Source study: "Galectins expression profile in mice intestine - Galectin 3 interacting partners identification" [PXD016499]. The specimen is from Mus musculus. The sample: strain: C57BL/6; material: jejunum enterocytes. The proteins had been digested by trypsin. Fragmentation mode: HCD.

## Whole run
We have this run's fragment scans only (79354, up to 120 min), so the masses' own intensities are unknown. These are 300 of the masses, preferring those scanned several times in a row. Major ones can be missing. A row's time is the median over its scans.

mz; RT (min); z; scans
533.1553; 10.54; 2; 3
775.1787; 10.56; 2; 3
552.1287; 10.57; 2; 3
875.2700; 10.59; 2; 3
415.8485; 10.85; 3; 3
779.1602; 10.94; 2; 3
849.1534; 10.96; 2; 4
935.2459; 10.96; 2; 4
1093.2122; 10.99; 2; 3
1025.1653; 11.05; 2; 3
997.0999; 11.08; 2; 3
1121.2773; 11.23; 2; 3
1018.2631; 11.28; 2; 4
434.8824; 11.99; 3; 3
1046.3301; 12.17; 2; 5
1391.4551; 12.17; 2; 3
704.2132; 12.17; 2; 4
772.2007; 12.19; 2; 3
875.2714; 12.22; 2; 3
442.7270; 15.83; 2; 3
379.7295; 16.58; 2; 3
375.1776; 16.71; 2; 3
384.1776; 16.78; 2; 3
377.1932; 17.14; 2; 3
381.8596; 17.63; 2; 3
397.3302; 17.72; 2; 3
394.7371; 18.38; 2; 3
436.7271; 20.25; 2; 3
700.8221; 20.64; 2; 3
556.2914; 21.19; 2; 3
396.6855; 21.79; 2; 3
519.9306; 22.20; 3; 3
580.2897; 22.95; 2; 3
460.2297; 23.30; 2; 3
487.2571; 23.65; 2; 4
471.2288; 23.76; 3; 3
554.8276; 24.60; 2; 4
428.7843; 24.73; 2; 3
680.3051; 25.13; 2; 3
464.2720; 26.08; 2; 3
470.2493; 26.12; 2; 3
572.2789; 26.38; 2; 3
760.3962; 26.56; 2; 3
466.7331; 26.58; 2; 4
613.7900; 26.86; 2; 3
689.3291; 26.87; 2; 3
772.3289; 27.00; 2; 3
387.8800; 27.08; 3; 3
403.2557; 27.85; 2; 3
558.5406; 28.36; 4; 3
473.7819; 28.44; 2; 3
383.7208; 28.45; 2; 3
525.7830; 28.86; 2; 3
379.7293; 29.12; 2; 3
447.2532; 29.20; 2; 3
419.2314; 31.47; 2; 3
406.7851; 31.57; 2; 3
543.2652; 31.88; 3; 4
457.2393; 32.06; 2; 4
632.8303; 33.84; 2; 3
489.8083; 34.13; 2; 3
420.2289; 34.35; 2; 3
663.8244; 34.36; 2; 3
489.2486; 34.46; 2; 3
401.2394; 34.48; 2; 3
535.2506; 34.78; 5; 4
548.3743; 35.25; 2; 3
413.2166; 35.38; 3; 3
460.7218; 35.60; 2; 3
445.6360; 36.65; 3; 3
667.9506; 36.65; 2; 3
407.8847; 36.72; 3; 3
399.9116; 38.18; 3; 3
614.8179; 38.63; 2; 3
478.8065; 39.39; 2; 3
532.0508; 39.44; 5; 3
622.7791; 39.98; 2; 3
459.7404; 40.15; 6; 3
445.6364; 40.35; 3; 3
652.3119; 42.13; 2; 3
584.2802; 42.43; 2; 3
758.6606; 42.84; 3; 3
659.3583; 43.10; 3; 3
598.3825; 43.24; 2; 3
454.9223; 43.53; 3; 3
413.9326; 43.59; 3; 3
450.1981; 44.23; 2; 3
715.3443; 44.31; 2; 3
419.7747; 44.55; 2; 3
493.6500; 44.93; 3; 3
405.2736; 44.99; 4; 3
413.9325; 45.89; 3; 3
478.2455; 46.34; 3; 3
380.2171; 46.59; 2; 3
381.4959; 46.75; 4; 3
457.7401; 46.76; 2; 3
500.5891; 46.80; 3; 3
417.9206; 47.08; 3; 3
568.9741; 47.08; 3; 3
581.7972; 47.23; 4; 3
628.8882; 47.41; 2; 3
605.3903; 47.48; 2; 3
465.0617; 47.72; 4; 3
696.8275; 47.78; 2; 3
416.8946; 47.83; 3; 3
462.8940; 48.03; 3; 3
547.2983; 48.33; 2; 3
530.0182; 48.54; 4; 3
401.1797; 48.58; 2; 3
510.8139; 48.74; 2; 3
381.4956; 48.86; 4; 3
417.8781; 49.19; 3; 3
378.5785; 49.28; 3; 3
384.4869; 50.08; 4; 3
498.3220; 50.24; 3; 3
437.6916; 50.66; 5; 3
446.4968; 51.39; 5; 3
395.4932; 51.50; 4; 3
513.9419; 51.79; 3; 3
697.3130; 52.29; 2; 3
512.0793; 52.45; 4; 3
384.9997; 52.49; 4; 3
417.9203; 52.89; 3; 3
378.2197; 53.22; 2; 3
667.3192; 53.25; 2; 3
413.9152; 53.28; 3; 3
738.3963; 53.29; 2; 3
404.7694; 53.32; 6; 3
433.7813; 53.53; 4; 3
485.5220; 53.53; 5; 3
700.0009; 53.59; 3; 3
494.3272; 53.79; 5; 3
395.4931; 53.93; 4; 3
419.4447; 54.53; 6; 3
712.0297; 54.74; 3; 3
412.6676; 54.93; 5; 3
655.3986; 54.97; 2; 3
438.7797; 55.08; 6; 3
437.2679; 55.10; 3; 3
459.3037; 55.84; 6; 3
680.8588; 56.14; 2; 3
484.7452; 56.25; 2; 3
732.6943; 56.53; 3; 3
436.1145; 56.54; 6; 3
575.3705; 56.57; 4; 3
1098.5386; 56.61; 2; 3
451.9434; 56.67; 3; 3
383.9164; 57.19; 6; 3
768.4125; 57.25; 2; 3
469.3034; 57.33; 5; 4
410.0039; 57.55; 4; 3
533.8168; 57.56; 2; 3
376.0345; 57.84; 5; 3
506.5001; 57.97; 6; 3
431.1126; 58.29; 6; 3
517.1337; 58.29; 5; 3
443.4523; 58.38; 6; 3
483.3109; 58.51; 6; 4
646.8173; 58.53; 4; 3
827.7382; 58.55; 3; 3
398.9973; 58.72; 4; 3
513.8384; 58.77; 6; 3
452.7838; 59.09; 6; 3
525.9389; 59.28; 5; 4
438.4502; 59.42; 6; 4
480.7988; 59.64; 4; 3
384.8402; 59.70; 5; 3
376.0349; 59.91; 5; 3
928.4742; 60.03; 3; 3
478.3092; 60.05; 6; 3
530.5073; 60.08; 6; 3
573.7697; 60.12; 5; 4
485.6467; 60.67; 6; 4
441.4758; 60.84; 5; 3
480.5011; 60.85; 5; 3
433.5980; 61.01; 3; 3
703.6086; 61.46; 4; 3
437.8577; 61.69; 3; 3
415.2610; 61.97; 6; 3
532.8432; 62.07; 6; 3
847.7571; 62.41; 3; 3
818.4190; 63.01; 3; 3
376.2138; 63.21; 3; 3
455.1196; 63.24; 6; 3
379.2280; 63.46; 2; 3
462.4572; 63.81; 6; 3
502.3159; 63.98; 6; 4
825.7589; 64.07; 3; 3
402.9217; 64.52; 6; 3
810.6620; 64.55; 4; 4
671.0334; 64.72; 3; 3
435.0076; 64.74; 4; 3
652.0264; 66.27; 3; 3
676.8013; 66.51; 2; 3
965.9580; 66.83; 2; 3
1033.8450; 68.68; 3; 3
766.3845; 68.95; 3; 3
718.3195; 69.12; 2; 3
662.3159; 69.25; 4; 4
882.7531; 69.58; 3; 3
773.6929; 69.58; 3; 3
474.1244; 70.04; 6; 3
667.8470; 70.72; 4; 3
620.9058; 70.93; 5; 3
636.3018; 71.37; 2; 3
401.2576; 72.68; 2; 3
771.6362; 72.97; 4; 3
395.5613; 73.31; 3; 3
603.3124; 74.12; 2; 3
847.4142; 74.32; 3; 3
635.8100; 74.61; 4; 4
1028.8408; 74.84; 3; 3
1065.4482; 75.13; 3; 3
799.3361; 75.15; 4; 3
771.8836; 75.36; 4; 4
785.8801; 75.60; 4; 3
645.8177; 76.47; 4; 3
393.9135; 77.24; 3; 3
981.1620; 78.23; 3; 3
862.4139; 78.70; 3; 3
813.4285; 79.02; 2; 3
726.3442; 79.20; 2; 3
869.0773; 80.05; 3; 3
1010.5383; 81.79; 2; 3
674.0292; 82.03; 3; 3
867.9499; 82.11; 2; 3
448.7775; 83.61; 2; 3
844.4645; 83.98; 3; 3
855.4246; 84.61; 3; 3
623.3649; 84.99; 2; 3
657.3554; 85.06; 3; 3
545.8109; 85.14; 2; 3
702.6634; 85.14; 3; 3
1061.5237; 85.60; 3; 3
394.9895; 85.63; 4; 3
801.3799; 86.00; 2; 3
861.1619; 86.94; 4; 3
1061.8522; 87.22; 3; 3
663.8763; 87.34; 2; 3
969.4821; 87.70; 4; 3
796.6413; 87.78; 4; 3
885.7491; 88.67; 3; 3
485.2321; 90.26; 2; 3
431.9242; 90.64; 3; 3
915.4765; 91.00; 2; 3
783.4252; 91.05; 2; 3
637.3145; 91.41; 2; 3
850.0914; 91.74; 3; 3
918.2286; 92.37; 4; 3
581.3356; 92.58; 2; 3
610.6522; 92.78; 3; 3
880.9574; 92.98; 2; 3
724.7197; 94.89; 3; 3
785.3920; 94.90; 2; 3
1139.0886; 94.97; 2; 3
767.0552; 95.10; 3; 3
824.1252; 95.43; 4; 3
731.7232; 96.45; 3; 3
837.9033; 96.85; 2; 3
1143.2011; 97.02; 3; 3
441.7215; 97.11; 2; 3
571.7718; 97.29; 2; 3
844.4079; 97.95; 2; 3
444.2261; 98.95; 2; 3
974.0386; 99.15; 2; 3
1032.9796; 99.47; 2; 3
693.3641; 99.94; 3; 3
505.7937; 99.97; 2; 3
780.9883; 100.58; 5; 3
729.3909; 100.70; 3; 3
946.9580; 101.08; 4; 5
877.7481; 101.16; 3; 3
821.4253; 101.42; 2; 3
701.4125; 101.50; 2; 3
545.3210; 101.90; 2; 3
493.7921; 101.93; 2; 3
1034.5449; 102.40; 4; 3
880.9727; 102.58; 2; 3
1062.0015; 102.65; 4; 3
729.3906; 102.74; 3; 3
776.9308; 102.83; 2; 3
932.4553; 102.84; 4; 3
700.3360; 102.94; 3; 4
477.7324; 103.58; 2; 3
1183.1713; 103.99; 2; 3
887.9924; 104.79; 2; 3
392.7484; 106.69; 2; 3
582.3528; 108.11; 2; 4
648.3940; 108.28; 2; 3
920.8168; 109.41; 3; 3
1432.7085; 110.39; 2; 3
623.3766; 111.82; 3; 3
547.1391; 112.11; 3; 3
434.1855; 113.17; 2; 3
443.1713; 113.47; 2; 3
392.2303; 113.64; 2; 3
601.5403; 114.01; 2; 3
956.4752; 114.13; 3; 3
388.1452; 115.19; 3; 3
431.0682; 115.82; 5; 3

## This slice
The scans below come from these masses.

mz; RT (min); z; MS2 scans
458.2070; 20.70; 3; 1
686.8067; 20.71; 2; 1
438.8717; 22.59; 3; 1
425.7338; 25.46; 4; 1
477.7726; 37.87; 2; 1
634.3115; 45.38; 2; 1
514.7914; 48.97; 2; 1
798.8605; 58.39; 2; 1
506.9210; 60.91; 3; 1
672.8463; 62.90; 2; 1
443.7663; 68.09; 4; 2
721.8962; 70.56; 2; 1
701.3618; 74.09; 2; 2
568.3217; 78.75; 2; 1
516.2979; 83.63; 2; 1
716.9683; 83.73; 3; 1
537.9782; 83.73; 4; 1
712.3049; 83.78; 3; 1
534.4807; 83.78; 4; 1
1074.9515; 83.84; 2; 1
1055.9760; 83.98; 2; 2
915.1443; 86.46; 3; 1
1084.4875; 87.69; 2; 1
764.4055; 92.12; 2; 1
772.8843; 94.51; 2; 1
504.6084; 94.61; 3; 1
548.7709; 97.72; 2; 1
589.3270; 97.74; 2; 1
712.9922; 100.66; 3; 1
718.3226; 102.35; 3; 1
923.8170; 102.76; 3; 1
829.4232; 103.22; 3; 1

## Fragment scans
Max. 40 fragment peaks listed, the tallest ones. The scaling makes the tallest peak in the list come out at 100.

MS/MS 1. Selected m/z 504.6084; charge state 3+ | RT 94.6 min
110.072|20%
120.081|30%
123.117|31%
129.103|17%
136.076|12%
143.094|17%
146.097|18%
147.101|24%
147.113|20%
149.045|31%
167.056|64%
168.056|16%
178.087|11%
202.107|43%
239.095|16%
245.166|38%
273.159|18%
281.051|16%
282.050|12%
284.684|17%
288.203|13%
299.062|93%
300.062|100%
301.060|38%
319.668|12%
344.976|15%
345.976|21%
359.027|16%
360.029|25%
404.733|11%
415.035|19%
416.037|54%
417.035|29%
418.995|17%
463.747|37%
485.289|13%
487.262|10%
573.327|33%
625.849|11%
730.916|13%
Assignment: (+26.02)-VFLDHSTLPDTLK
Conf.: low, 40%
Not ruled out: something unlisted, low, 60%
Annotated peaks:
immonium H: 110.072
immonium F: 120.081
y1-H2O: 129.103
y1: 147.113
a2: 245.166
b2: 273.159
b5 2+: 319.668
y5: 573.327

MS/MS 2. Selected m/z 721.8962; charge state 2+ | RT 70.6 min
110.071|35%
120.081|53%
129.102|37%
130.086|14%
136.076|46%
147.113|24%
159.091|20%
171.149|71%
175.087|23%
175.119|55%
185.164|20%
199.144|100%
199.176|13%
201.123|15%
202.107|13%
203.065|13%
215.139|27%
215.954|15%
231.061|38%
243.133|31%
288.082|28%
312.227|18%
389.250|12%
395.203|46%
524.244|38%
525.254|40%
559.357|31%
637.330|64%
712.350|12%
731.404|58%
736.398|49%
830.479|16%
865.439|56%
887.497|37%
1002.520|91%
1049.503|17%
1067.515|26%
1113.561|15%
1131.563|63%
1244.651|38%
Assignment: VVIEDGVGDAVLTR
Conf.: very high, 99%
Annotated peaks:
a2: 171.149
y1: 175.119
b2: 199.144
internal LT: 215.139
internal IE: 243.133
b3: 312.227
y3: 389.250
y5: 559.357
y7: 731.404
y8: 830.479
y9: 887.497
y10: 1002.520
y11-H2O: 1113.561
y11: 1131.563
y12: 1244.651

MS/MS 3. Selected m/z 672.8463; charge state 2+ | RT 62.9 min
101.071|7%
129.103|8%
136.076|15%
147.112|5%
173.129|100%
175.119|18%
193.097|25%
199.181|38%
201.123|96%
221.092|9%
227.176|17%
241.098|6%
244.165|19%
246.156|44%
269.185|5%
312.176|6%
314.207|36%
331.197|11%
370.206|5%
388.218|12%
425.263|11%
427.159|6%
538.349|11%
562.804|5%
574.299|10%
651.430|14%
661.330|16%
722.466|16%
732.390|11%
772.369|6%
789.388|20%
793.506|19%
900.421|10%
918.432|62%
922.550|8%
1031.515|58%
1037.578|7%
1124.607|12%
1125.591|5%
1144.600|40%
Assignment: GYSDEAALILHR
Conf.: very high, 99%
Annotated peaks:
immonium Y: 136.076
y1: 175.119
a2: 193.097
b2: 221.092
y2: 312.176
y3: 425.263
y4: 538.349
y10 2+: 562.804
y5: 651.430
y6: 722.466
y7: 793.506
y8: 922.550
y9: 1037.578
y10: 1124.607
Further peaks fit a co-eluting peptide: TVIIEQSWGSPK [z=2] - y1 147.112, b2 201.123, y2 244.165, b3 314.207, y3 331.197, y4 388.218, y5 574.299, y6 661.330, y7 789.388, y8 918.432, y9 1031.515, y10 1144.600

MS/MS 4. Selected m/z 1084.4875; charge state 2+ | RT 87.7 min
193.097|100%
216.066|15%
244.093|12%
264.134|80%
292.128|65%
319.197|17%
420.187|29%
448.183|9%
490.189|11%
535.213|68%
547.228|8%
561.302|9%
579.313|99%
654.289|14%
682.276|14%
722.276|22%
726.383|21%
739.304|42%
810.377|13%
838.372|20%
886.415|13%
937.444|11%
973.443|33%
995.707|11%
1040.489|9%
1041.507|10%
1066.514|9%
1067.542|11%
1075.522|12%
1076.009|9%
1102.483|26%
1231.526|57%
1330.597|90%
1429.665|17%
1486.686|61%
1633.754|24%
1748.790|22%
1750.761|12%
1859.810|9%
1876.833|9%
Assignment: (+57.02)-YAQDFGVVEESC(+57.02)FPYTAK
Conf.: moderate, 65%
Not ruled out: something unlisted, very low, 35%
Annotated peaks:
a1: 193.097
internal QD: 244.093
a2: 264.134
b2: 292.128
y3: 319.197
b3: 420.187
internal QDFG: 448.183
b4: 535.213
y5-H2O: 561.302
y5: 579.313
a5: 654.289
b5: 682.276
b6-NH3: 722.276
y6: 726.383
b6: 739.304
a7: 810.377
b7: 838.372
y7: 886.415
b8: 937.444
y8: 973.443
y9: 1102.483
y10: 1231.526
y11: 1330.597
y12: 1429.665
y13: 1486.686
y14: 1633.754
y15: 1748.790
y16-NH3: 1859.810
y16: 1876.833

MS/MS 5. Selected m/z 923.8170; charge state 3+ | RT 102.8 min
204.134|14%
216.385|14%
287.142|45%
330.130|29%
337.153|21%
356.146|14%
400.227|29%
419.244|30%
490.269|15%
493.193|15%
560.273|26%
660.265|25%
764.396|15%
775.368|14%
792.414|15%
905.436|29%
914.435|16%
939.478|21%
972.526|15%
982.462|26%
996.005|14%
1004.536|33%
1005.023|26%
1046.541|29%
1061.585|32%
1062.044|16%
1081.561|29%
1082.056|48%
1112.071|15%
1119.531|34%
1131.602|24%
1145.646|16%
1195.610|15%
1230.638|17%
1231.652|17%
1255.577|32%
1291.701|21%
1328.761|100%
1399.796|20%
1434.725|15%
Assignment: (+42.01)-IMLFTGGPPTQGPGM(+15.99)VVGDELKTPIR
Conf.: very low, 25%
Not ruled out: (+42.01)-IMLFTGGPPTQGP(+15.99)GMVVGDELKTPIR, very low, 5%; something unlisted, moderate, 70%
The doubt is over which residue is modified.
Annotated peaks, assuming the first:
b2: 287.142
b3: 400.227
y19-CH4SO 2+: 972.526
y19-NH3 2+: 996.005
y19 2+: 1004.536
y22 2+: 1112.071

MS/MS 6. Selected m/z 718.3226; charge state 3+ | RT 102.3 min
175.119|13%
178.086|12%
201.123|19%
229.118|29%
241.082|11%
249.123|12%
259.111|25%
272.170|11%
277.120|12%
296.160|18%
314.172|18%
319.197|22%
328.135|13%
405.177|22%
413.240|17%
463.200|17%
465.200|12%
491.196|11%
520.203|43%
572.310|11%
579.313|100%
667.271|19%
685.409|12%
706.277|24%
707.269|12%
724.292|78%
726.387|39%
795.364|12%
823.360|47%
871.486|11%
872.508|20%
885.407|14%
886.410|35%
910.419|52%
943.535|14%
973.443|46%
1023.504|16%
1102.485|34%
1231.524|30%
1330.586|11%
Assignment: (+42.01)-YAQDFGVVEESC(+57.02)FPYTAK
Conf.: high, 90%
Annotated peaks:
a1: 178.086
y2-NH3: 201.123
internal VE: 229.118
a2: 249.123
b2: 277.120
y3: 319.197
b3: 405.177
b4: 520.203
y5: 579.313
b5: 667.271
b6-H2O: 706.277
b6-NH3: 707.269
b6: 724.292
y6: 726.387
a7: 795.364
b7: 823.360
y7: 886.410
y8: 973.443
y9: 1102.485
y10: 1231.524
y11: 1330.586

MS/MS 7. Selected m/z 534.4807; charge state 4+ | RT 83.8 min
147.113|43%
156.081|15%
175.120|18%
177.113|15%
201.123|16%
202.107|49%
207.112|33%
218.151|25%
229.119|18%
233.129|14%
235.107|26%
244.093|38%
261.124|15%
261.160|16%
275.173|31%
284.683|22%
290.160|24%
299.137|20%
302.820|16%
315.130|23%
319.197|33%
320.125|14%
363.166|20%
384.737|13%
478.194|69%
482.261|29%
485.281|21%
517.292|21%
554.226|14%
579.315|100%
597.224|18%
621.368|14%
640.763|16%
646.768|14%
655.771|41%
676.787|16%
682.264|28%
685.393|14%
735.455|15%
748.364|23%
Assignment: YAQDFGVVEESC(+57.02)FPYTAK with an aluminium ion in place of three protons (+23.958 Da) (unlocalised)
Conf.: low, 40%
Not ruled out: something unlisted, low, 60%
Annotated peaks:
y1: 147.113
y2-NH3: 201.123
a2: 207.112
y2: 218.151
b2: 235.107
y5 2+: 290.160
y3: 319.197
b3: 363.166
y4: 482.261
y5: 579.315

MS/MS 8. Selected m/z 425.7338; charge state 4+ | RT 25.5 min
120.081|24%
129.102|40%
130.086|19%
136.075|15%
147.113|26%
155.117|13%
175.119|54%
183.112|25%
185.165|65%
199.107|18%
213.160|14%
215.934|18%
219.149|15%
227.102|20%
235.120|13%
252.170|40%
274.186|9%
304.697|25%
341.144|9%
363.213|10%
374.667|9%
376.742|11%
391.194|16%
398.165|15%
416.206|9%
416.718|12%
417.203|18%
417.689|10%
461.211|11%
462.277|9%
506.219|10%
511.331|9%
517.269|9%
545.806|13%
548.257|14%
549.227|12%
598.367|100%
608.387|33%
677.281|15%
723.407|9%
Assignment: VIPENGPAAQDPHKVK
Conf.: high, 90%
Annotated peaks:
y1-H2O: 129.102
y1-NH3: 130.086
y1: 147.113
a2: 185.165
b2: 213.160
y5 2+: 304.697
internal PEN: 341.144
internal PHK: 363.213
internal PENG: 398.165
y4: 511.331
y10 2+: 545.806
y5: 608.387
y6: 723.407

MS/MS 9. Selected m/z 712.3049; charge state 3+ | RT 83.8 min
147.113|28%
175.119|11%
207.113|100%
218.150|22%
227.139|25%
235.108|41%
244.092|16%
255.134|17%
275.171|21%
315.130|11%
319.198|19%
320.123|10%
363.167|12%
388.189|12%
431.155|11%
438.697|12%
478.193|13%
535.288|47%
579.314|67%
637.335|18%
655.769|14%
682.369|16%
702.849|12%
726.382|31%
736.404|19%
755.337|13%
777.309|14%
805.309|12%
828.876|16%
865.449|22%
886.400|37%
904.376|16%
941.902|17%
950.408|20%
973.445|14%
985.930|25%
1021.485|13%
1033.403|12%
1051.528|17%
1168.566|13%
Assignment: no peptide assigned

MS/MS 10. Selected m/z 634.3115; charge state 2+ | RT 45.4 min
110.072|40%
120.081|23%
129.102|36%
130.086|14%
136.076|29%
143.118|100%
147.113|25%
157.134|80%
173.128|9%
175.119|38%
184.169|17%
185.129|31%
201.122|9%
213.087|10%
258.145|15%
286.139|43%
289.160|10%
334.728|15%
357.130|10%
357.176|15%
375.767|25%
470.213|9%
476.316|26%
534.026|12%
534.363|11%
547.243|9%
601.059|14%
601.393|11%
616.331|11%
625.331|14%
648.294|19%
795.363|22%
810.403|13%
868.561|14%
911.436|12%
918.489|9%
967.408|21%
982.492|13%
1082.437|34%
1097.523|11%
Assignment: (+57.02)-IDATSASM(+15.99)LASK
Conf.: very low, 35%
Not ruled out: something unlisted, moderate, 65%
Annotated peaks:
y1-H2O: 129.102
y1-NH3: 130.086
a1: 143.118
y1: 147.113
a2: 258.145
b2: 286.139
b3: 357.176
y8: 810.403
y10-CH4SO: 918.489
y10: 982.492
y11: 1097.523

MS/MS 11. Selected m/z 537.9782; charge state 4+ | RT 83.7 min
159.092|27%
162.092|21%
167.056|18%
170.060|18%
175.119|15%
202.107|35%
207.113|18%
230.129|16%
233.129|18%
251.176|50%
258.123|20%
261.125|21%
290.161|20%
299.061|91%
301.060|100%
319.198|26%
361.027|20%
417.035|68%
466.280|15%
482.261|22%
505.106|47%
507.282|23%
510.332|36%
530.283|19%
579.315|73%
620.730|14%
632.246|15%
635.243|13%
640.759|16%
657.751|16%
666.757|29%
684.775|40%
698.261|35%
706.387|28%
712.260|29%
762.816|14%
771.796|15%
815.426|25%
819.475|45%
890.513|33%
Assignment: YAQDFGVVEESC(+57.02)FPYTAK with a calcium ion in place of two protons (+37.947 Da) (unlocalised)
Conf.: low, 40%
Not ruled out: something unlisted, low, 60%
Annotated peaks:
a2: 207.113
y5 2+: 290.161
y3: 319.198
y4: 482.261
y5: 579.315
y10 2+: 635.243
y11 2+: 684.775
y13 2+: 762.816

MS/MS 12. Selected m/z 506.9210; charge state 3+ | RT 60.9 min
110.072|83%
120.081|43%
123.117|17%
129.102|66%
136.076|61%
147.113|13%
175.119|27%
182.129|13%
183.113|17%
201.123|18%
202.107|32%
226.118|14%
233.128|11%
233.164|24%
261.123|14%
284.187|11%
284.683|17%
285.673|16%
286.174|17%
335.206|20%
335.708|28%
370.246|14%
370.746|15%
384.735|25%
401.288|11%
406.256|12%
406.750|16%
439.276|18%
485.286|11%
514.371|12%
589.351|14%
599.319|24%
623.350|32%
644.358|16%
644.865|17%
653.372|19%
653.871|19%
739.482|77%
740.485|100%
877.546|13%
Assignment: FLEVDEYPEHIK
Conf.: low, 60%
Not ruled out: something unlisted, low, 40%
Annotated peaks:
immonium H: 110.072
immonium F: 120.081
y1-H2O: 129.102
immonium Y: 136.076
y1: 147.113
a2: 233.164
y5: 623.350

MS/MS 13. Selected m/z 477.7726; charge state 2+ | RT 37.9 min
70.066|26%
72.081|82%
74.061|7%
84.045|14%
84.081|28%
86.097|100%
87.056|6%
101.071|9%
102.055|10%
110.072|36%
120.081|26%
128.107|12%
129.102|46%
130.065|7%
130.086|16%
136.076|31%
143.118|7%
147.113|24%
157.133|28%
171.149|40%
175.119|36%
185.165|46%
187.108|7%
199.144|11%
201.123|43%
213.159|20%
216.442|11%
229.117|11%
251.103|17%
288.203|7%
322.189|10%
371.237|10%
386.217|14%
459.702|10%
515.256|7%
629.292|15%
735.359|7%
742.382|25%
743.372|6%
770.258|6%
Assignment: LVINEPNR
Conf.: very high, 98%
Annotated peaks:
immonium P: 70.066
immonium V: 72.081
immonium E-H2O: 84.045
immonium L/I: 86.097
immonium N: 87.056
immonium E: 102.055
y1: 175.119
a2: 185.165
b2: 213.159
y3: 386.217
y4: 515.256
y6: 742.382

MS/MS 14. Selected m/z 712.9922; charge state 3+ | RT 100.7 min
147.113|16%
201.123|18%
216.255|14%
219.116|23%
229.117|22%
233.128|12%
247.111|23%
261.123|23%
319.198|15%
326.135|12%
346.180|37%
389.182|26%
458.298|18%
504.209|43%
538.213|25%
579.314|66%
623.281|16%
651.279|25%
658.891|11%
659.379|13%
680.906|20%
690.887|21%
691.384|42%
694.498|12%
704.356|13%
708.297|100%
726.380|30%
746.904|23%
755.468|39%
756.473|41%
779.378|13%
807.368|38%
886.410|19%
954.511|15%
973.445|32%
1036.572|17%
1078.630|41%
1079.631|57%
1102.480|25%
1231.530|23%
Compared with scan 6, this peptide measures about 15.99 Da lighter. The peaks in common include scan 6's y3, y5, y6, y7, y8, y9 and y10. Shifted by that mass: that scan's b2 to 261.123, b3 to 389.182, b4 to 504.209, b5 to 651.279, b6 to 708.297.
Assignment: (+26.02)-YAQDFGVVEESC(+57.02)FPYTAK
Conf.: high, 90%
Annotated peaks:
y1: 147.113
y2-NH3: 201.123
internal VE: 229.117
a2: 233.128
b2: 261.123
y3: 319.198
b3: 389.182
b4: 504.209
y5: 579.314
a5: 623.281
b5: 651.279
b6: 708.297
y6: 726.380
a7: 779.378
b7: 807.368
y7: 886.410
y8: 973.445
y9: 1102.480
y10: 1231.530

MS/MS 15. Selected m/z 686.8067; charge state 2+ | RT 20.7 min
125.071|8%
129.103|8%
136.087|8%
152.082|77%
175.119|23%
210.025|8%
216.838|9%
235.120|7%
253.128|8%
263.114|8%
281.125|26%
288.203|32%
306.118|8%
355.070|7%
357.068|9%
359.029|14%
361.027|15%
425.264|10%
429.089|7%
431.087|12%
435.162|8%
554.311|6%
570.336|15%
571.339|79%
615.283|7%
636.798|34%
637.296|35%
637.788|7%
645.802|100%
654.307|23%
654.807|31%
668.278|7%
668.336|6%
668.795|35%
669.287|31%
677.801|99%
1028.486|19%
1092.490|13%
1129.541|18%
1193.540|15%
Assignment: (+42.01)-HTNYNM(+15.99)EHIR
Conf.: moderate, 80%
Not ruled out: something unlisted, very low, 20%
Annotated peaks:
a1: 152.082
y1: 175.119
a2: 253.128
b2-H2O: 263.114
b2: 281.125
y2: 288.203
y3: 425.264
y4: 554.311
p-CH4SO 2+: 654.807
p-H2O 2+: 677.801
y8-CH4SO: 1028.486
y8: 1092.490
y9-CH4SO: 1129.541
y9: 1193.540

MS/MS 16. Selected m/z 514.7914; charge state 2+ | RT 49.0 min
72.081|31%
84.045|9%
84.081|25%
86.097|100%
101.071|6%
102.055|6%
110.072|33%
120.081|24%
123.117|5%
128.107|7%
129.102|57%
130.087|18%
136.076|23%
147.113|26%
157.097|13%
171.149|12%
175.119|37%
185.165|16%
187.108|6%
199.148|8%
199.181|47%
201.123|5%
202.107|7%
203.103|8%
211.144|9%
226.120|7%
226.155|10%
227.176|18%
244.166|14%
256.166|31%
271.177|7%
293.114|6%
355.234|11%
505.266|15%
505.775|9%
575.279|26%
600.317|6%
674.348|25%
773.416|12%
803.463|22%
Assignment: GVVVVGVEDR
Conf.: very high, 99%
Annotated peaks:
immonium V: 72.081
immonium E-H2O: 84.045
immonium E: 102.055
a2: 129.102
b2: 157.097
y1: 175.119
b3: 256.166
b4: 355.234
y5: 575.279
y6: 674.348
y7: 773.416

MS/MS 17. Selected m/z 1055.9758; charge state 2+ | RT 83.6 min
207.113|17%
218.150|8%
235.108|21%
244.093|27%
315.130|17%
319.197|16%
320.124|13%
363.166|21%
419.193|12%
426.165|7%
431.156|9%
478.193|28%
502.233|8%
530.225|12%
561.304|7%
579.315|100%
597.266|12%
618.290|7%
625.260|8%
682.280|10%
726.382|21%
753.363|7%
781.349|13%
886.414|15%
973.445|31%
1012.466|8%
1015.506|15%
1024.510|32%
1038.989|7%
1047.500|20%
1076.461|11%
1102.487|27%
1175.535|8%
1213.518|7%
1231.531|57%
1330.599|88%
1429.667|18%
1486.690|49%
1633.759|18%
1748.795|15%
Compared with scan 14, the neutral mass is about 26.02 Da lighter. Shared peaks include scan 14's y3, y5, y6, y7, y8, y9 and y10. Shifted by that mass: scan 14's b2 to 235.108, b3 to 363.166, b4 to 478.193, b5 to 625.260, b6 to 682.280.
Assignment: YAQDFGVVEESC(+57.02)FPYTAK
Conf.: very high, 99%
Annotated peaks:
a2: 207.113
y2: 218.150
b2: 235.108
internal QD: 244.093
internal AQD: 315.130
y3: 319.197
internal DFG: 320.124
b3: 363.166
internal DFGV: 419.193
b4: 478.193
y5-H2O: 561.304
y5: 579.315
a5: 597.266
b5: 625.260
b6: 682.280
y6: 726.382
b7: 781.349
y7: 886.414
y8: 973.445
y9: 1102.487
y10-H2O: 1213.518
y10: 1231.531
y11: 1330.599
y12: 1429.667
y13: 1486.690
y14: 1633.759
y15: 1748.795

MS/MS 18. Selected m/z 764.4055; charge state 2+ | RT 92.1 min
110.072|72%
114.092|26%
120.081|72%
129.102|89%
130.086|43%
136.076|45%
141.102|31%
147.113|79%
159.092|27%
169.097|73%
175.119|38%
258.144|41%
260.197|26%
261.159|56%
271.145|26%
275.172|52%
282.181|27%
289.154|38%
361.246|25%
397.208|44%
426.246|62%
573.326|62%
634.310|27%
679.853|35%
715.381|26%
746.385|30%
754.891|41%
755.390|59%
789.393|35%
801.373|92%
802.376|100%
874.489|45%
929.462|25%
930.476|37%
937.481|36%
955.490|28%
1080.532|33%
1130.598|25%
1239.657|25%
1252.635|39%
Assignment: (+42.01)-VFLDHSTLPDTLK
Conf.: high, 85%
Not ruled out: something unlisted, very low, 15%
Annotated peaks:
immonium H: 110.072
a1: 114.092
immonium F: 120.081
y1-H2O: 129.102
y1-NH3: 130.086
y1: 147.113
y2: 260.197
a2: 261.159
b2-H2O: 271.145
b2: 289.154
y3: 361.246
y5: 573.326
y8: 874.489
b8-H2O: 937.481
b8: 955.490
y11: 1239.657

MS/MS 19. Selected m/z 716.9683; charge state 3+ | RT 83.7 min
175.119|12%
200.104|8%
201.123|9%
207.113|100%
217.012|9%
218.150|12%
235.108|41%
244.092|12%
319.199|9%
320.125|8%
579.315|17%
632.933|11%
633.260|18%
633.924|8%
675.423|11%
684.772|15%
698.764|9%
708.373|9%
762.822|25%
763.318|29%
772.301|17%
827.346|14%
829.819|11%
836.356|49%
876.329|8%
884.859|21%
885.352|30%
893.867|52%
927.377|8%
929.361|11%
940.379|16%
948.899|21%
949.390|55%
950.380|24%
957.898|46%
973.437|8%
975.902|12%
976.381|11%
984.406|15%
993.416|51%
Relative to scan 17, this peptide measures about 37.95 Da heavier. Shared peaks include that scan's b2, y2, y3, y5 and y8.
Assignment: YAQDFGVVEESC(+57.02)FPYTAK, carrying a calcium ion in place of two protons (+37.947 Da) at an undetermined site
Conf.: high, 90%
Annotated peaks:
internal AQ: 200.104
y2-NH3: 201.123
a2: 207.113
y2: 218.150
b2: 235.108
internal QD: 244.092
y3: 319.199
internal DFG: 320.125
y5: 579.315
y11 2+: 684.772
y6-H2O: 708.373
y13 2+: 762.822
y13 2+ M+1: 763.318
y14-H2O 2+: 827.346
y14 2+: 836.356
y15-H2O 2+: 884.859
y15-NH3 2+: 885.352
y15 2+: 893.867
y16-H2O 2+: 948.899
y16-NH3 2+: 949.390
y16 2+: 957.898
y8: 973.437
y17-H2O 2+: 984.406
y17 2+: 993.416

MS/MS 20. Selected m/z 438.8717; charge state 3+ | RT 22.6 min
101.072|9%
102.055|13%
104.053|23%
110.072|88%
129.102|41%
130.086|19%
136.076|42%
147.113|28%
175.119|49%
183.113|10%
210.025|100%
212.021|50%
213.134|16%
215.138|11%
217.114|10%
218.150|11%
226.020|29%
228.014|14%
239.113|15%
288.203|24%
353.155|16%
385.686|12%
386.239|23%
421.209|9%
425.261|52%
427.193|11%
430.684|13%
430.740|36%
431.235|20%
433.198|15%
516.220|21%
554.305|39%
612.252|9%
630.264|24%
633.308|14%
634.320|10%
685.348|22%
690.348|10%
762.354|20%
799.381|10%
Assignment: HTNYNMEHIR
Conf.: very high, 99%
Annotated peaks:
immonium E: 102.055
immonium M: 104.053
immonium H: 110.072
immonium Y: 136.076
y1: 175.119
y3 2+: 213.134
b2: 239.113
y2: 288.203
b3: 353.155
y3: 425.261
p-NH3 3+: 433.198
b4: 516.220
y4: 554.305
b5-H2O: 612.252
b5: 630.264
y5: 685.348
y6: 799.381

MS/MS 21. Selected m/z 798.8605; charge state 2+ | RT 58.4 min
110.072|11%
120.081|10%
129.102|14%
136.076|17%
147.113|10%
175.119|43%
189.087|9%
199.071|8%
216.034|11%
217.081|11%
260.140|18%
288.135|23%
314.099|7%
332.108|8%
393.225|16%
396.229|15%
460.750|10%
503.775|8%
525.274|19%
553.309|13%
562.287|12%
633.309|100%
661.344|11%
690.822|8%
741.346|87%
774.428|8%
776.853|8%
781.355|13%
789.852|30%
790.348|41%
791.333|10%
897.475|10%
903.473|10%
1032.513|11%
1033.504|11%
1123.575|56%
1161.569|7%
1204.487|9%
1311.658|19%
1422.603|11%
Assignment: DTDSEEEIREAFR
Conf.: very high, 99%
Annotated peaks:
immonium F: 120.081
y1: 175.119
a2: 189.087
b2-H2O: 199.071
b2: 217.081
b3-H2O: 314.099
b3: 332.108
y3: 393.225
y6 2+: 396.229
y7 2+: 460.750
y8 2+: 525.274
y10 2+: 633.309
y5-NH3: 661.344
y11 2+: 690.822
y12 2+: 741.346
y6-NH3: 774.428
p-H2O 2+: 789.852
p-NH3 2+: 790.348
y7-NH3: 903.473
y8-NH3: 1032.513
b10: 1204.487
b12: 1422.603

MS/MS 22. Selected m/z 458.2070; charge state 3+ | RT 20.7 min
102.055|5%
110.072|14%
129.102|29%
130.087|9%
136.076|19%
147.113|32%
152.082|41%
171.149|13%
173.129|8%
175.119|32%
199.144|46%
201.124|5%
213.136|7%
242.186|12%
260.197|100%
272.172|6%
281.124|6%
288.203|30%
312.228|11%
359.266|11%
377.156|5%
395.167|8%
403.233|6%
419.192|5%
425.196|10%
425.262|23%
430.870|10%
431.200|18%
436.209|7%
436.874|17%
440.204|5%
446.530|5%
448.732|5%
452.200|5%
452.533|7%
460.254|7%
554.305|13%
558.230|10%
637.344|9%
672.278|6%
Against scan 20, this peptide measures about 58.01 Da heavier. Recurring here: that scan's y1, y2, y3, y3 2+ and y4.
Assignment: (+42.01)-HTNYNM(+15.99)EHIR
Conf.: high, 85%
Not ruled out: something unlisted, very low, 15%
Annotated peaks:
immonium E: 102.055
immonium H: 110.072
immonium Y: 136.076
a1: 152.082
y1: 175.119
y3 2+: 213.136
b2: 281.124
y2: 288.203
b3-H2O: 377.156
b3: 395.167
y3: 425.262
p-CH4SO 3+: 436.874
p-H2O 3+: 452.200
p-NH3 3+: 452.533
y4: 554.305
b4: 558.230
y5-CH4SO: 637.344
b5: 672.278

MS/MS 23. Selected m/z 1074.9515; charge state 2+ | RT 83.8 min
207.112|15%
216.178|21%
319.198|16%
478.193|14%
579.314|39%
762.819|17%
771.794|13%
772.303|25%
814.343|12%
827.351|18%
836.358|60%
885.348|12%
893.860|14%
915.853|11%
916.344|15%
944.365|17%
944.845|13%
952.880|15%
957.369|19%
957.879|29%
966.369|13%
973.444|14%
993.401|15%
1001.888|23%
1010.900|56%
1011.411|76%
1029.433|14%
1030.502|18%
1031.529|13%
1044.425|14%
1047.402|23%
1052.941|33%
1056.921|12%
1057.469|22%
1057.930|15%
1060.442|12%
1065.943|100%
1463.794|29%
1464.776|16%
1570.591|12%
Assignment: YAQDFGVVEESC(+57.02)FPYTAK plus a potassium ion in place of a proton (+37.956 Da), site not determined
Conf.: low, 40%
Not ruled out: something unlisted, low, 60%
Annotated peaks:
a2: 207.112
y3: 319.198
b4: 478.193
y5: 579.314
y13 2+: 762.819
y14-H2O 2+: 827.351
y14 2+: 836.358
y15-NH3 2+: 885.348
y8: 973.444
p-H2O 2+: 1065.943
b13: 1570.591

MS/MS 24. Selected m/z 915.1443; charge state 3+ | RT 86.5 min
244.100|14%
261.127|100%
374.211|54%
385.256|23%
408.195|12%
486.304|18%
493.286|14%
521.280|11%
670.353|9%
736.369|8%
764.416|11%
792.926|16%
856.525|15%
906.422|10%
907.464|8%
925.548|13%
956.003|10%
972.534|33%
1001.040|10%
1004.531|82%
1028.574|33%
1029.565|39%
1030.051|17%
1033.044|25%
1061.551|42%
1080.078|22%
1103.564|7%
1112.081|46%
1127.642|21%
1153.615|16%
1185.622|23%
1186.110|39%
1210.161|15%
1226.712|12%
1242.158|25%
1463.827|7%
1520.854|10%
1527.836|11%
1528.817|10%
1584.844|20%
Assignment: IM(+15.99)LFTGGPPTQGPGM(+15.99)VVGDELKTPIR
Conf.: very high, 99%
Annotated peaks:
b2: 261.127
b3: 374.211
y3: 385.256
internal M(+15.99)LF: 408.195
y4: 486.304
a4: 493.286
b4: 521.280
b7: 736.369
y14 2+: 764.416
y15 2+: 792.926
y7: 856.525
y18 2+: 956.003
y19-CH4SO 2+: 972.534
y20-CH4SO 2+: 1001.040
y19 2+: 1004.531
y9: 1028.574
y20 2+: 1033.044
y21 2+: 1061.551
y22-CH4SO 2+: 1080.078
y22-NH3 2+: 1103.564
y22 2+: 1112.081
y10: 1127.642
y23-CH4SO 2+: 1153.615
y23 2+: 1185.622
y24-CH4SO 2+: 1210.161
y11: 1226.712
y24 2+: 1242.158
y14-CH4SO: 1463.827
y15-CH4SO: 1520.854
y15: 1584.844

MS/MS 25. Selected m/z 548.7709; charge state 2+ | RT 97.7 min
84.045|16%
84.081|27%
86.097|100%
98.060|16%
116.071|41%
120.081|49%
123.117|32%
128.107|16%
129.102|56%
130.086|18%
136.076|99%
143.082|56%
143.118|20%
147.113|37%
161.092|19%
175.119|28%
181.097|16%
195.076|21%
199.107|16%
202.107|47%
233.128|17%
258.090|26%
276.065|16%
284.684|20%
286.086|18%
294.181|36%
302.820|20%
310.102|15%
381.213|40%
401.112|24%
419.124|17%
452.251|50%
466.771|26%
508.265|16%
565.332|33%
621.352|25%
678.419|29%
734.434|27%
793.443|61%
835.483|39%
Assignment: (+42.01)-TC(+57.02)DLLASFK
Conf.: high, 90%
Annotated peaks:
immonium K-NH3: 84.081
immonium L/I: 86.097
a1: 116.071
immonium F: 120.081
y1-H2O: 129.102
y1-NH3: 130.086
y1: 147.113
internal C(+57.02)D: 276.065
b2-H2O: 286.086
y2: 294.181
y3: 381.213
b3-H2O: 401.112
b3: 419.124
y4: 452.251
y5: 565.332
y6: 678.419
y7: 793.443

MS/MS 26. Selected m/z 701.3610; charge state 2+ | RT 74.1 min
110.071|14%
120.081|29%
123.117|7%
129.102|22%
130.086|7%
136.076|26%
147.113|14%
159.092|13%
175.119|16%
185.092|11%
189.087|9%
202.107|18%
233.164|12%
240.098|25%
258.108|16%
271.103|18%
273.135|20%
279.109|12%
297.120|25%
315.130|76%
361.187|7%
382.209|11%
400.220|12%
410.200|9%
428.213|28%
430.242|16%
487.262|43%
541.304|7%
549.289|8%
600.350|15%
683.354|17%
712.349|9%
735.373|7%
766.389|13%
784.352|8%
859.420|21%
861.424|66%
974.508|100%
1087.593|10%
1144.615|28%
Assignment: (+42.01)-NTGIIC(+57.02)TIGPASR
Conf.: moderate, 80%
Not ruled out: something unlisted, very low, 20%
Annotated peaks:
y1: 175.119
b2-H2O: 240.098
b2: 258.108
b3-H2O: 297.120
b3: 315.130
a4: 400.220
b4-H2O: 410.200
b4: 428.213
y4: 430.242
y5: 487.262
y6: 600.350
y8: 861.424
y9: 974.508
y10: 1087.593
y11: 1144.615

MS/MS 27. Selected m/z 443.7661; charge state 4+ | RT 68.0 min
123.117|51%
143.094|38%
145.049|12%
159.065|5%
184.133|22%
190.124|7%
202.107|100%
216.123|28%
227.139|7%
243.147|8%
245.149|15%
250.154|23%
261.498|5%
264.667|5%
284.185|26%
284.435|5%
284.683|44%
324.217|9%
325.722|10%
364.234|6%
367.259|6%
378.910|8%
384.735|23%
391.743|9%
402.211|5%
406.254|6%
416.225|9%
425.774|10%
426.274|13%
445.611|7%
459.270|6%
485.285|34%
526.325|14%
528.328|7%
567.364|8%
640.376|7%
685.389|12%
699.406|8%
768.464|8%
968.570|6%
Assignment: ILHLLTQEALSIHGVK
Conf.: low, 60%
Not ruled out: something unlisted, low, 40%
Annotated peaks:
b3: 364.234
y6: 640.376

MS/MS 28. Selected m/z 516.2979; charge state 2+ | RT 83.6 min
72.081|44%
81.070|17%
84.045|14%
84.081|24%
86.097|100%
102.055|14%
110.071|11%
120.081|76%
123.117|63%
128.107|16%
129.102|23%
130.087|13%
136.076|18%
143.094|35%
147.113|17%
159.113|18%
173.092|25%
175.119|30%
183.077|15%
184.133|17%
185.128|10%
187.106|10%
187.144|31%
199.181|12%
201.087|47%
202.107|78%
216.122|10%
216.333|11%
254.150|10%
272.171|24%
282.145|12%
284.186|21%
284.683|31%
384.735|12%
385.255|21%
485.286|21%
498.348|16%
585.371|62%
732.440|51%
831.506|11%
Assignment: EAVFSLLPR
Conf.: very high, 99%
Annotated peaks:
immonium V: 72.081
immonium E-H2O: 84.045
immonium L/I: 86.097
a1: 102.055
immonium F: 120.081
a2: 173.092
y1: 175.119
b2-H2O: 183.077
b2: 201.087
y2: 272.171
b3-H2O: 282.145
y5-H2O 2+: 284.186
y3: 385.255
y5: 585.371
y6: 732.440
y7: 831.506

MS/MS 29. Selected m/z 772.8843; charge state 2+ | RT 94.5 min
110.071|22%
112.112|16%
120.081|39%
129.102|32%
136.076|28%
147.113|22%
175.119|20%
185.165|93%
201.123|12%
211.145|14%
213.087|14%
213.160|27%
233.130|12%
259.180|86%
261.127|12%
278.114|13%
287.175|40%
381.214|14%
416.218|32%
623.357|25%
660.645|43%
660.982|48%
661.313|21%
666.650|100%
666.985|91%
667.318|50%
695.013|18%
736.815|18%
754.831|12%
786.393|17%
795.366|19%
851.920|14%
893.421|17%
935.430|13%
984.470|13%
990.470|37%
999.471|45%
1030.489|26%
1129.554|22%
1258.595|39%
Assignment: (+26.02)-FLEVDEYPEHIK
Conf.: very low, 25%
Not ruled out: something unlisted, moderate, 75%
Annotated peaks:
immonium H: 110.071
immonium F: 120.081
y1-H2O: 129.102
immonium Y: 136.076
y1: 147.113
a2: 259.180
b2: 287.175
b3: 416.218
y5: 623.357
y8: 1030.489
y9: 1129.554
y10: 1258.595

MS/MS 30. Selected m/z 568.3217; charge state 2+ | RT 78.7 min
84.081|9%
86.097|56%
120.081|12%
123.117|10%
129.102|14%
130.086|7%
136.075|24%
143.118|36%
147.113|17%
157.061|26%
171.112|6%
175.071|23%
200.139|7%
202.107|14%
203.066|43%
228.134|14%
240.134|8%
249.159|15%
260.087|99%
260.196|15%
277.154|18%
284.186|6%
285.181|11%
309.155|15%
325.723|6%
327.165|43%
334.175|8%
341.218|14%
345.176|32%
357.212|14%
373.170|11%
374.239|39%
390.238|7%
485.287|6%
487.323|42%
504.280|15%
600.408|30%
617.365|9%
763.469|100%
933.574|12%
Assignment: SDGIYIINLK
Conf.: very high, 99%
Annotated peaks:
immonium K-NH3: 84.081
immonium L/I: 86.097
y1-H2O: 129.102
y1-NH3: 130.086
immonium Y: 136.075
internal GI-CO: 143.118
y1: 147.113
internal GI: 171.112
a2: 175.071
internal IN-CO: 200.139
b2: 203.066
internal IN: 228.134
internal IY-CO: 249.159
b3: 260.087
y2: 260.196
internal IY: 277.154
internal GIY: 334.175
internal IIN: 341.218
a4: 345.176
y3-NH3: 357.212
b4: 373.170
y3: 374.239
internal IYI: 390.238
y4: 487.323
internal YIIN: 504.280
y5: 600.408
y6: 763.469
y8: 933.574

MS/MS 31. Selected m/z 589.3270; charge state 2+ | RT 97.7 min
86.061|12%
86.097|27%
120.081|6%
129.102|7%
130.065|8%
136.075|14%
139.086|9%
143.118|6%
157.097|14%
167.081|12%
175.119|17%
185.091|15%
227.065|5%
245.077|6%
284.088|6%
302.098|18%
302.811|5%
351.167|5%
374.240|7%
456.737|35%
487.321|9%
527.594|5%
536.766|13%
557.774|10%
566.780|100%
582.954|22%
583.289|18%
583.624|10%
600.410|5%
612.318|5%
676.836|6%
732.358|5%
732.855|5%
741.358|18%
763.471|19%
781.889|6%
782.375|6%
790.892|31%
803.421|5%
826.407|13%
Compared with scan 30, the neutral mass is about 42.01 Da heavier. The peaks in common include that scan's y3, y4, y5 and y6. Moved by the same mass: scan 30's b2 to 245.077, b3 to 302.098.
Assignment: (+42.01)-SDGIYIINLK
Conf.: moderate, 80%
Not ruled out: something unlisted, very low, 20%
Annotated peaks:
immonium L/I: 86.097
y1-H2O: 129.102
immonium Y: 136.075
b2-H2O: 227.065
b2: 245.077
b3-H2O: 284.088
b3: 302.098
y3: 374.240
y4: 487.321
y5: 600.410
y6: 763.471

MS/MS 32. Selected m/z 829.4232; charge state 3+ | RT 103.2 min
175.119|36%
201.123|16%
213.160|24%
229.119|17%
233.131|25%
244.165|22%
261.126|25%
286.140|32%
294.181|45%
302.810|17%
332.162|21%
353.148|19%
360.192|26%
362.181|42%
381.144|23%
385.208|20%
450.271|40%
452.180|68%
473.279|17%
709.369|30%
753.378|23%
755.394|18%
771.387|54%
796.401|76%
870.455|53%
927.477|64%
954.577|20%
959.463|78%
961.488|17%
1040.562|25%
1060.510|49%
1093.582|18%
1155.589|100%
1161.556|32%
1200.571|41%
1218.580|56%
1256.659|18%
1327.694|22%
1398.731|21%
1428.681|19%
Assignment: (+42.01)-KEDVGTVVGIDLGTTYSC(+57.02)VGVFK
Conf.: moderate, 70%
Not ruled out: something unlisted, very low, 30%
Annotated peaks:
internal TV: 201.123
internal ID: 229.119
b5 2+: 286.140
y2: 294.181
internal VGID: 385.208
y4: 450.271
y6: 709.369
b7-H2O: 753.378
b15-H2O 2+: 755.394
b7: 771.387
y7: 796.401
b8: 870.455
b9: 927.477
y8: 959.463
b10: 1040.562
y9: 1060.510
b11: 1155.589
y10: 1161.556
y11-H2O: 1200.571
y11: 1218.580
y13-H2O: 1428.681

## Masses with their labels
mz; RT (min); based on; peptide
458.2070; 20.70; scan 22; (+42.01)-HTNYNM(+15.99)EHIR
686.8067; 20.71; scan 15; (+42.01)-HTNYNM(+15.99)EHIR (uncertain)
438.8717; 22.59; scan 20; HTNYNMEHIR
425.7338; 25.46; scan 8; VIPENGPAAQDPHKVK
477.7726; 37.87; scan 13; LVINEPNR
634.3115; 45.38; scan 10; (+57.02)-IDATSASM(+15.99)LASK (only a guess)
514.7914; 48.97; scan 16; GVVVVGVEDR
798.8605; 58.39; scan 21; DTDSEEEIREAFR
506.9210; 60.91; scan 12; FLEVDEYPEHIK (uncertain)
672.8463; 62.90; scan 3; GYSDEAALILHR
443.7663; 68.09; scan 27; ILHLLTQEALSIHGVK (uncertain)
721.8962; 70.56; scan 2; VVIEDGVGDAVLTR
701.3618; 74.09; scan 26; (+42.01)-NTGIIC(+57.02)TIGPASR (uncertain)
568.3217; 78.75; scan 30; SDGIYIINLK
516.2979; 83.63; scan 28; EAVFSLLPR
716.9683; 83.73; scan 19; YAQDFGVVEESC(+57.02)FPYTAK + a calcium ion in place of two protons (+37.947 Da) (site open)
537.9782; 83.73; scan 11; YAQDFGVVEESC(+57.02)FPYTAK with a calcium ion in place of two protons (+37.947 Da); the site is not settled (only a guess)
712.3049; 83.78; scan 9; unknown
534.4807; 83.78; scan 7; YAQDFGVVEESC(+57.02)FPYTAK and an aluminium ion in place of three protons (+23.958 Da), position not fixed by the fragments (only a guess)
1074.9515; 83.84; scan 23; YAQDFGVVEESC(+57.02)FPYTAK plus a potassium ion in place of a proton (+37.956 Da), site not determined (only a guess)
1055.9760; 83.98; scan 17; YAQDFGVVEESC(+57.02)FPYTAK
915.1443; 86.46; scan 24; IM(+15.99)LFTGGPPTQGPGM(+15.99)VVGDELKTPIR
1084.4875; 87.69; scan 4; (+57.02)-YAQDFGVVEESC(+57.02)FPYTAK (uncertain)
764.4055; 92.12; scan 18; (+42.01)-VFLDHSTLPDTLK
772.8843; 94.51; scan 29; (+26.02)-FLEVDEYPEHIK (only a guess)
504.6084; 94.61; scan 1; (+26.02)-VFLDHSTLPDTLK (only a guess)
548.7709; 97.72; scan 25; (+42.01)-TC(+57.02)DLLASFK
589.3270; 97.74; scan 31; (+42.01)-SDGIYIINLK (uncertain)
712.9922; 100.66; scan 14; (+26.02)-YAQDFGVVEESC(+57.02)FPYTAK
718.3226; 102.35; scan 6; (+42.01)-YAQDFGVVEESC(+57.02)FPYTAK
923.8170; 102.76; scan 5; (+42.01)-IMLFTGGPPTQGPGM(+15.99)VVGDELKTPIR (only a guess)
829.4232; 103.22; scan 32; (+42.01)-KEDVGTVVGIDLGTTYSC(+57.02)VGVFK (uncertain)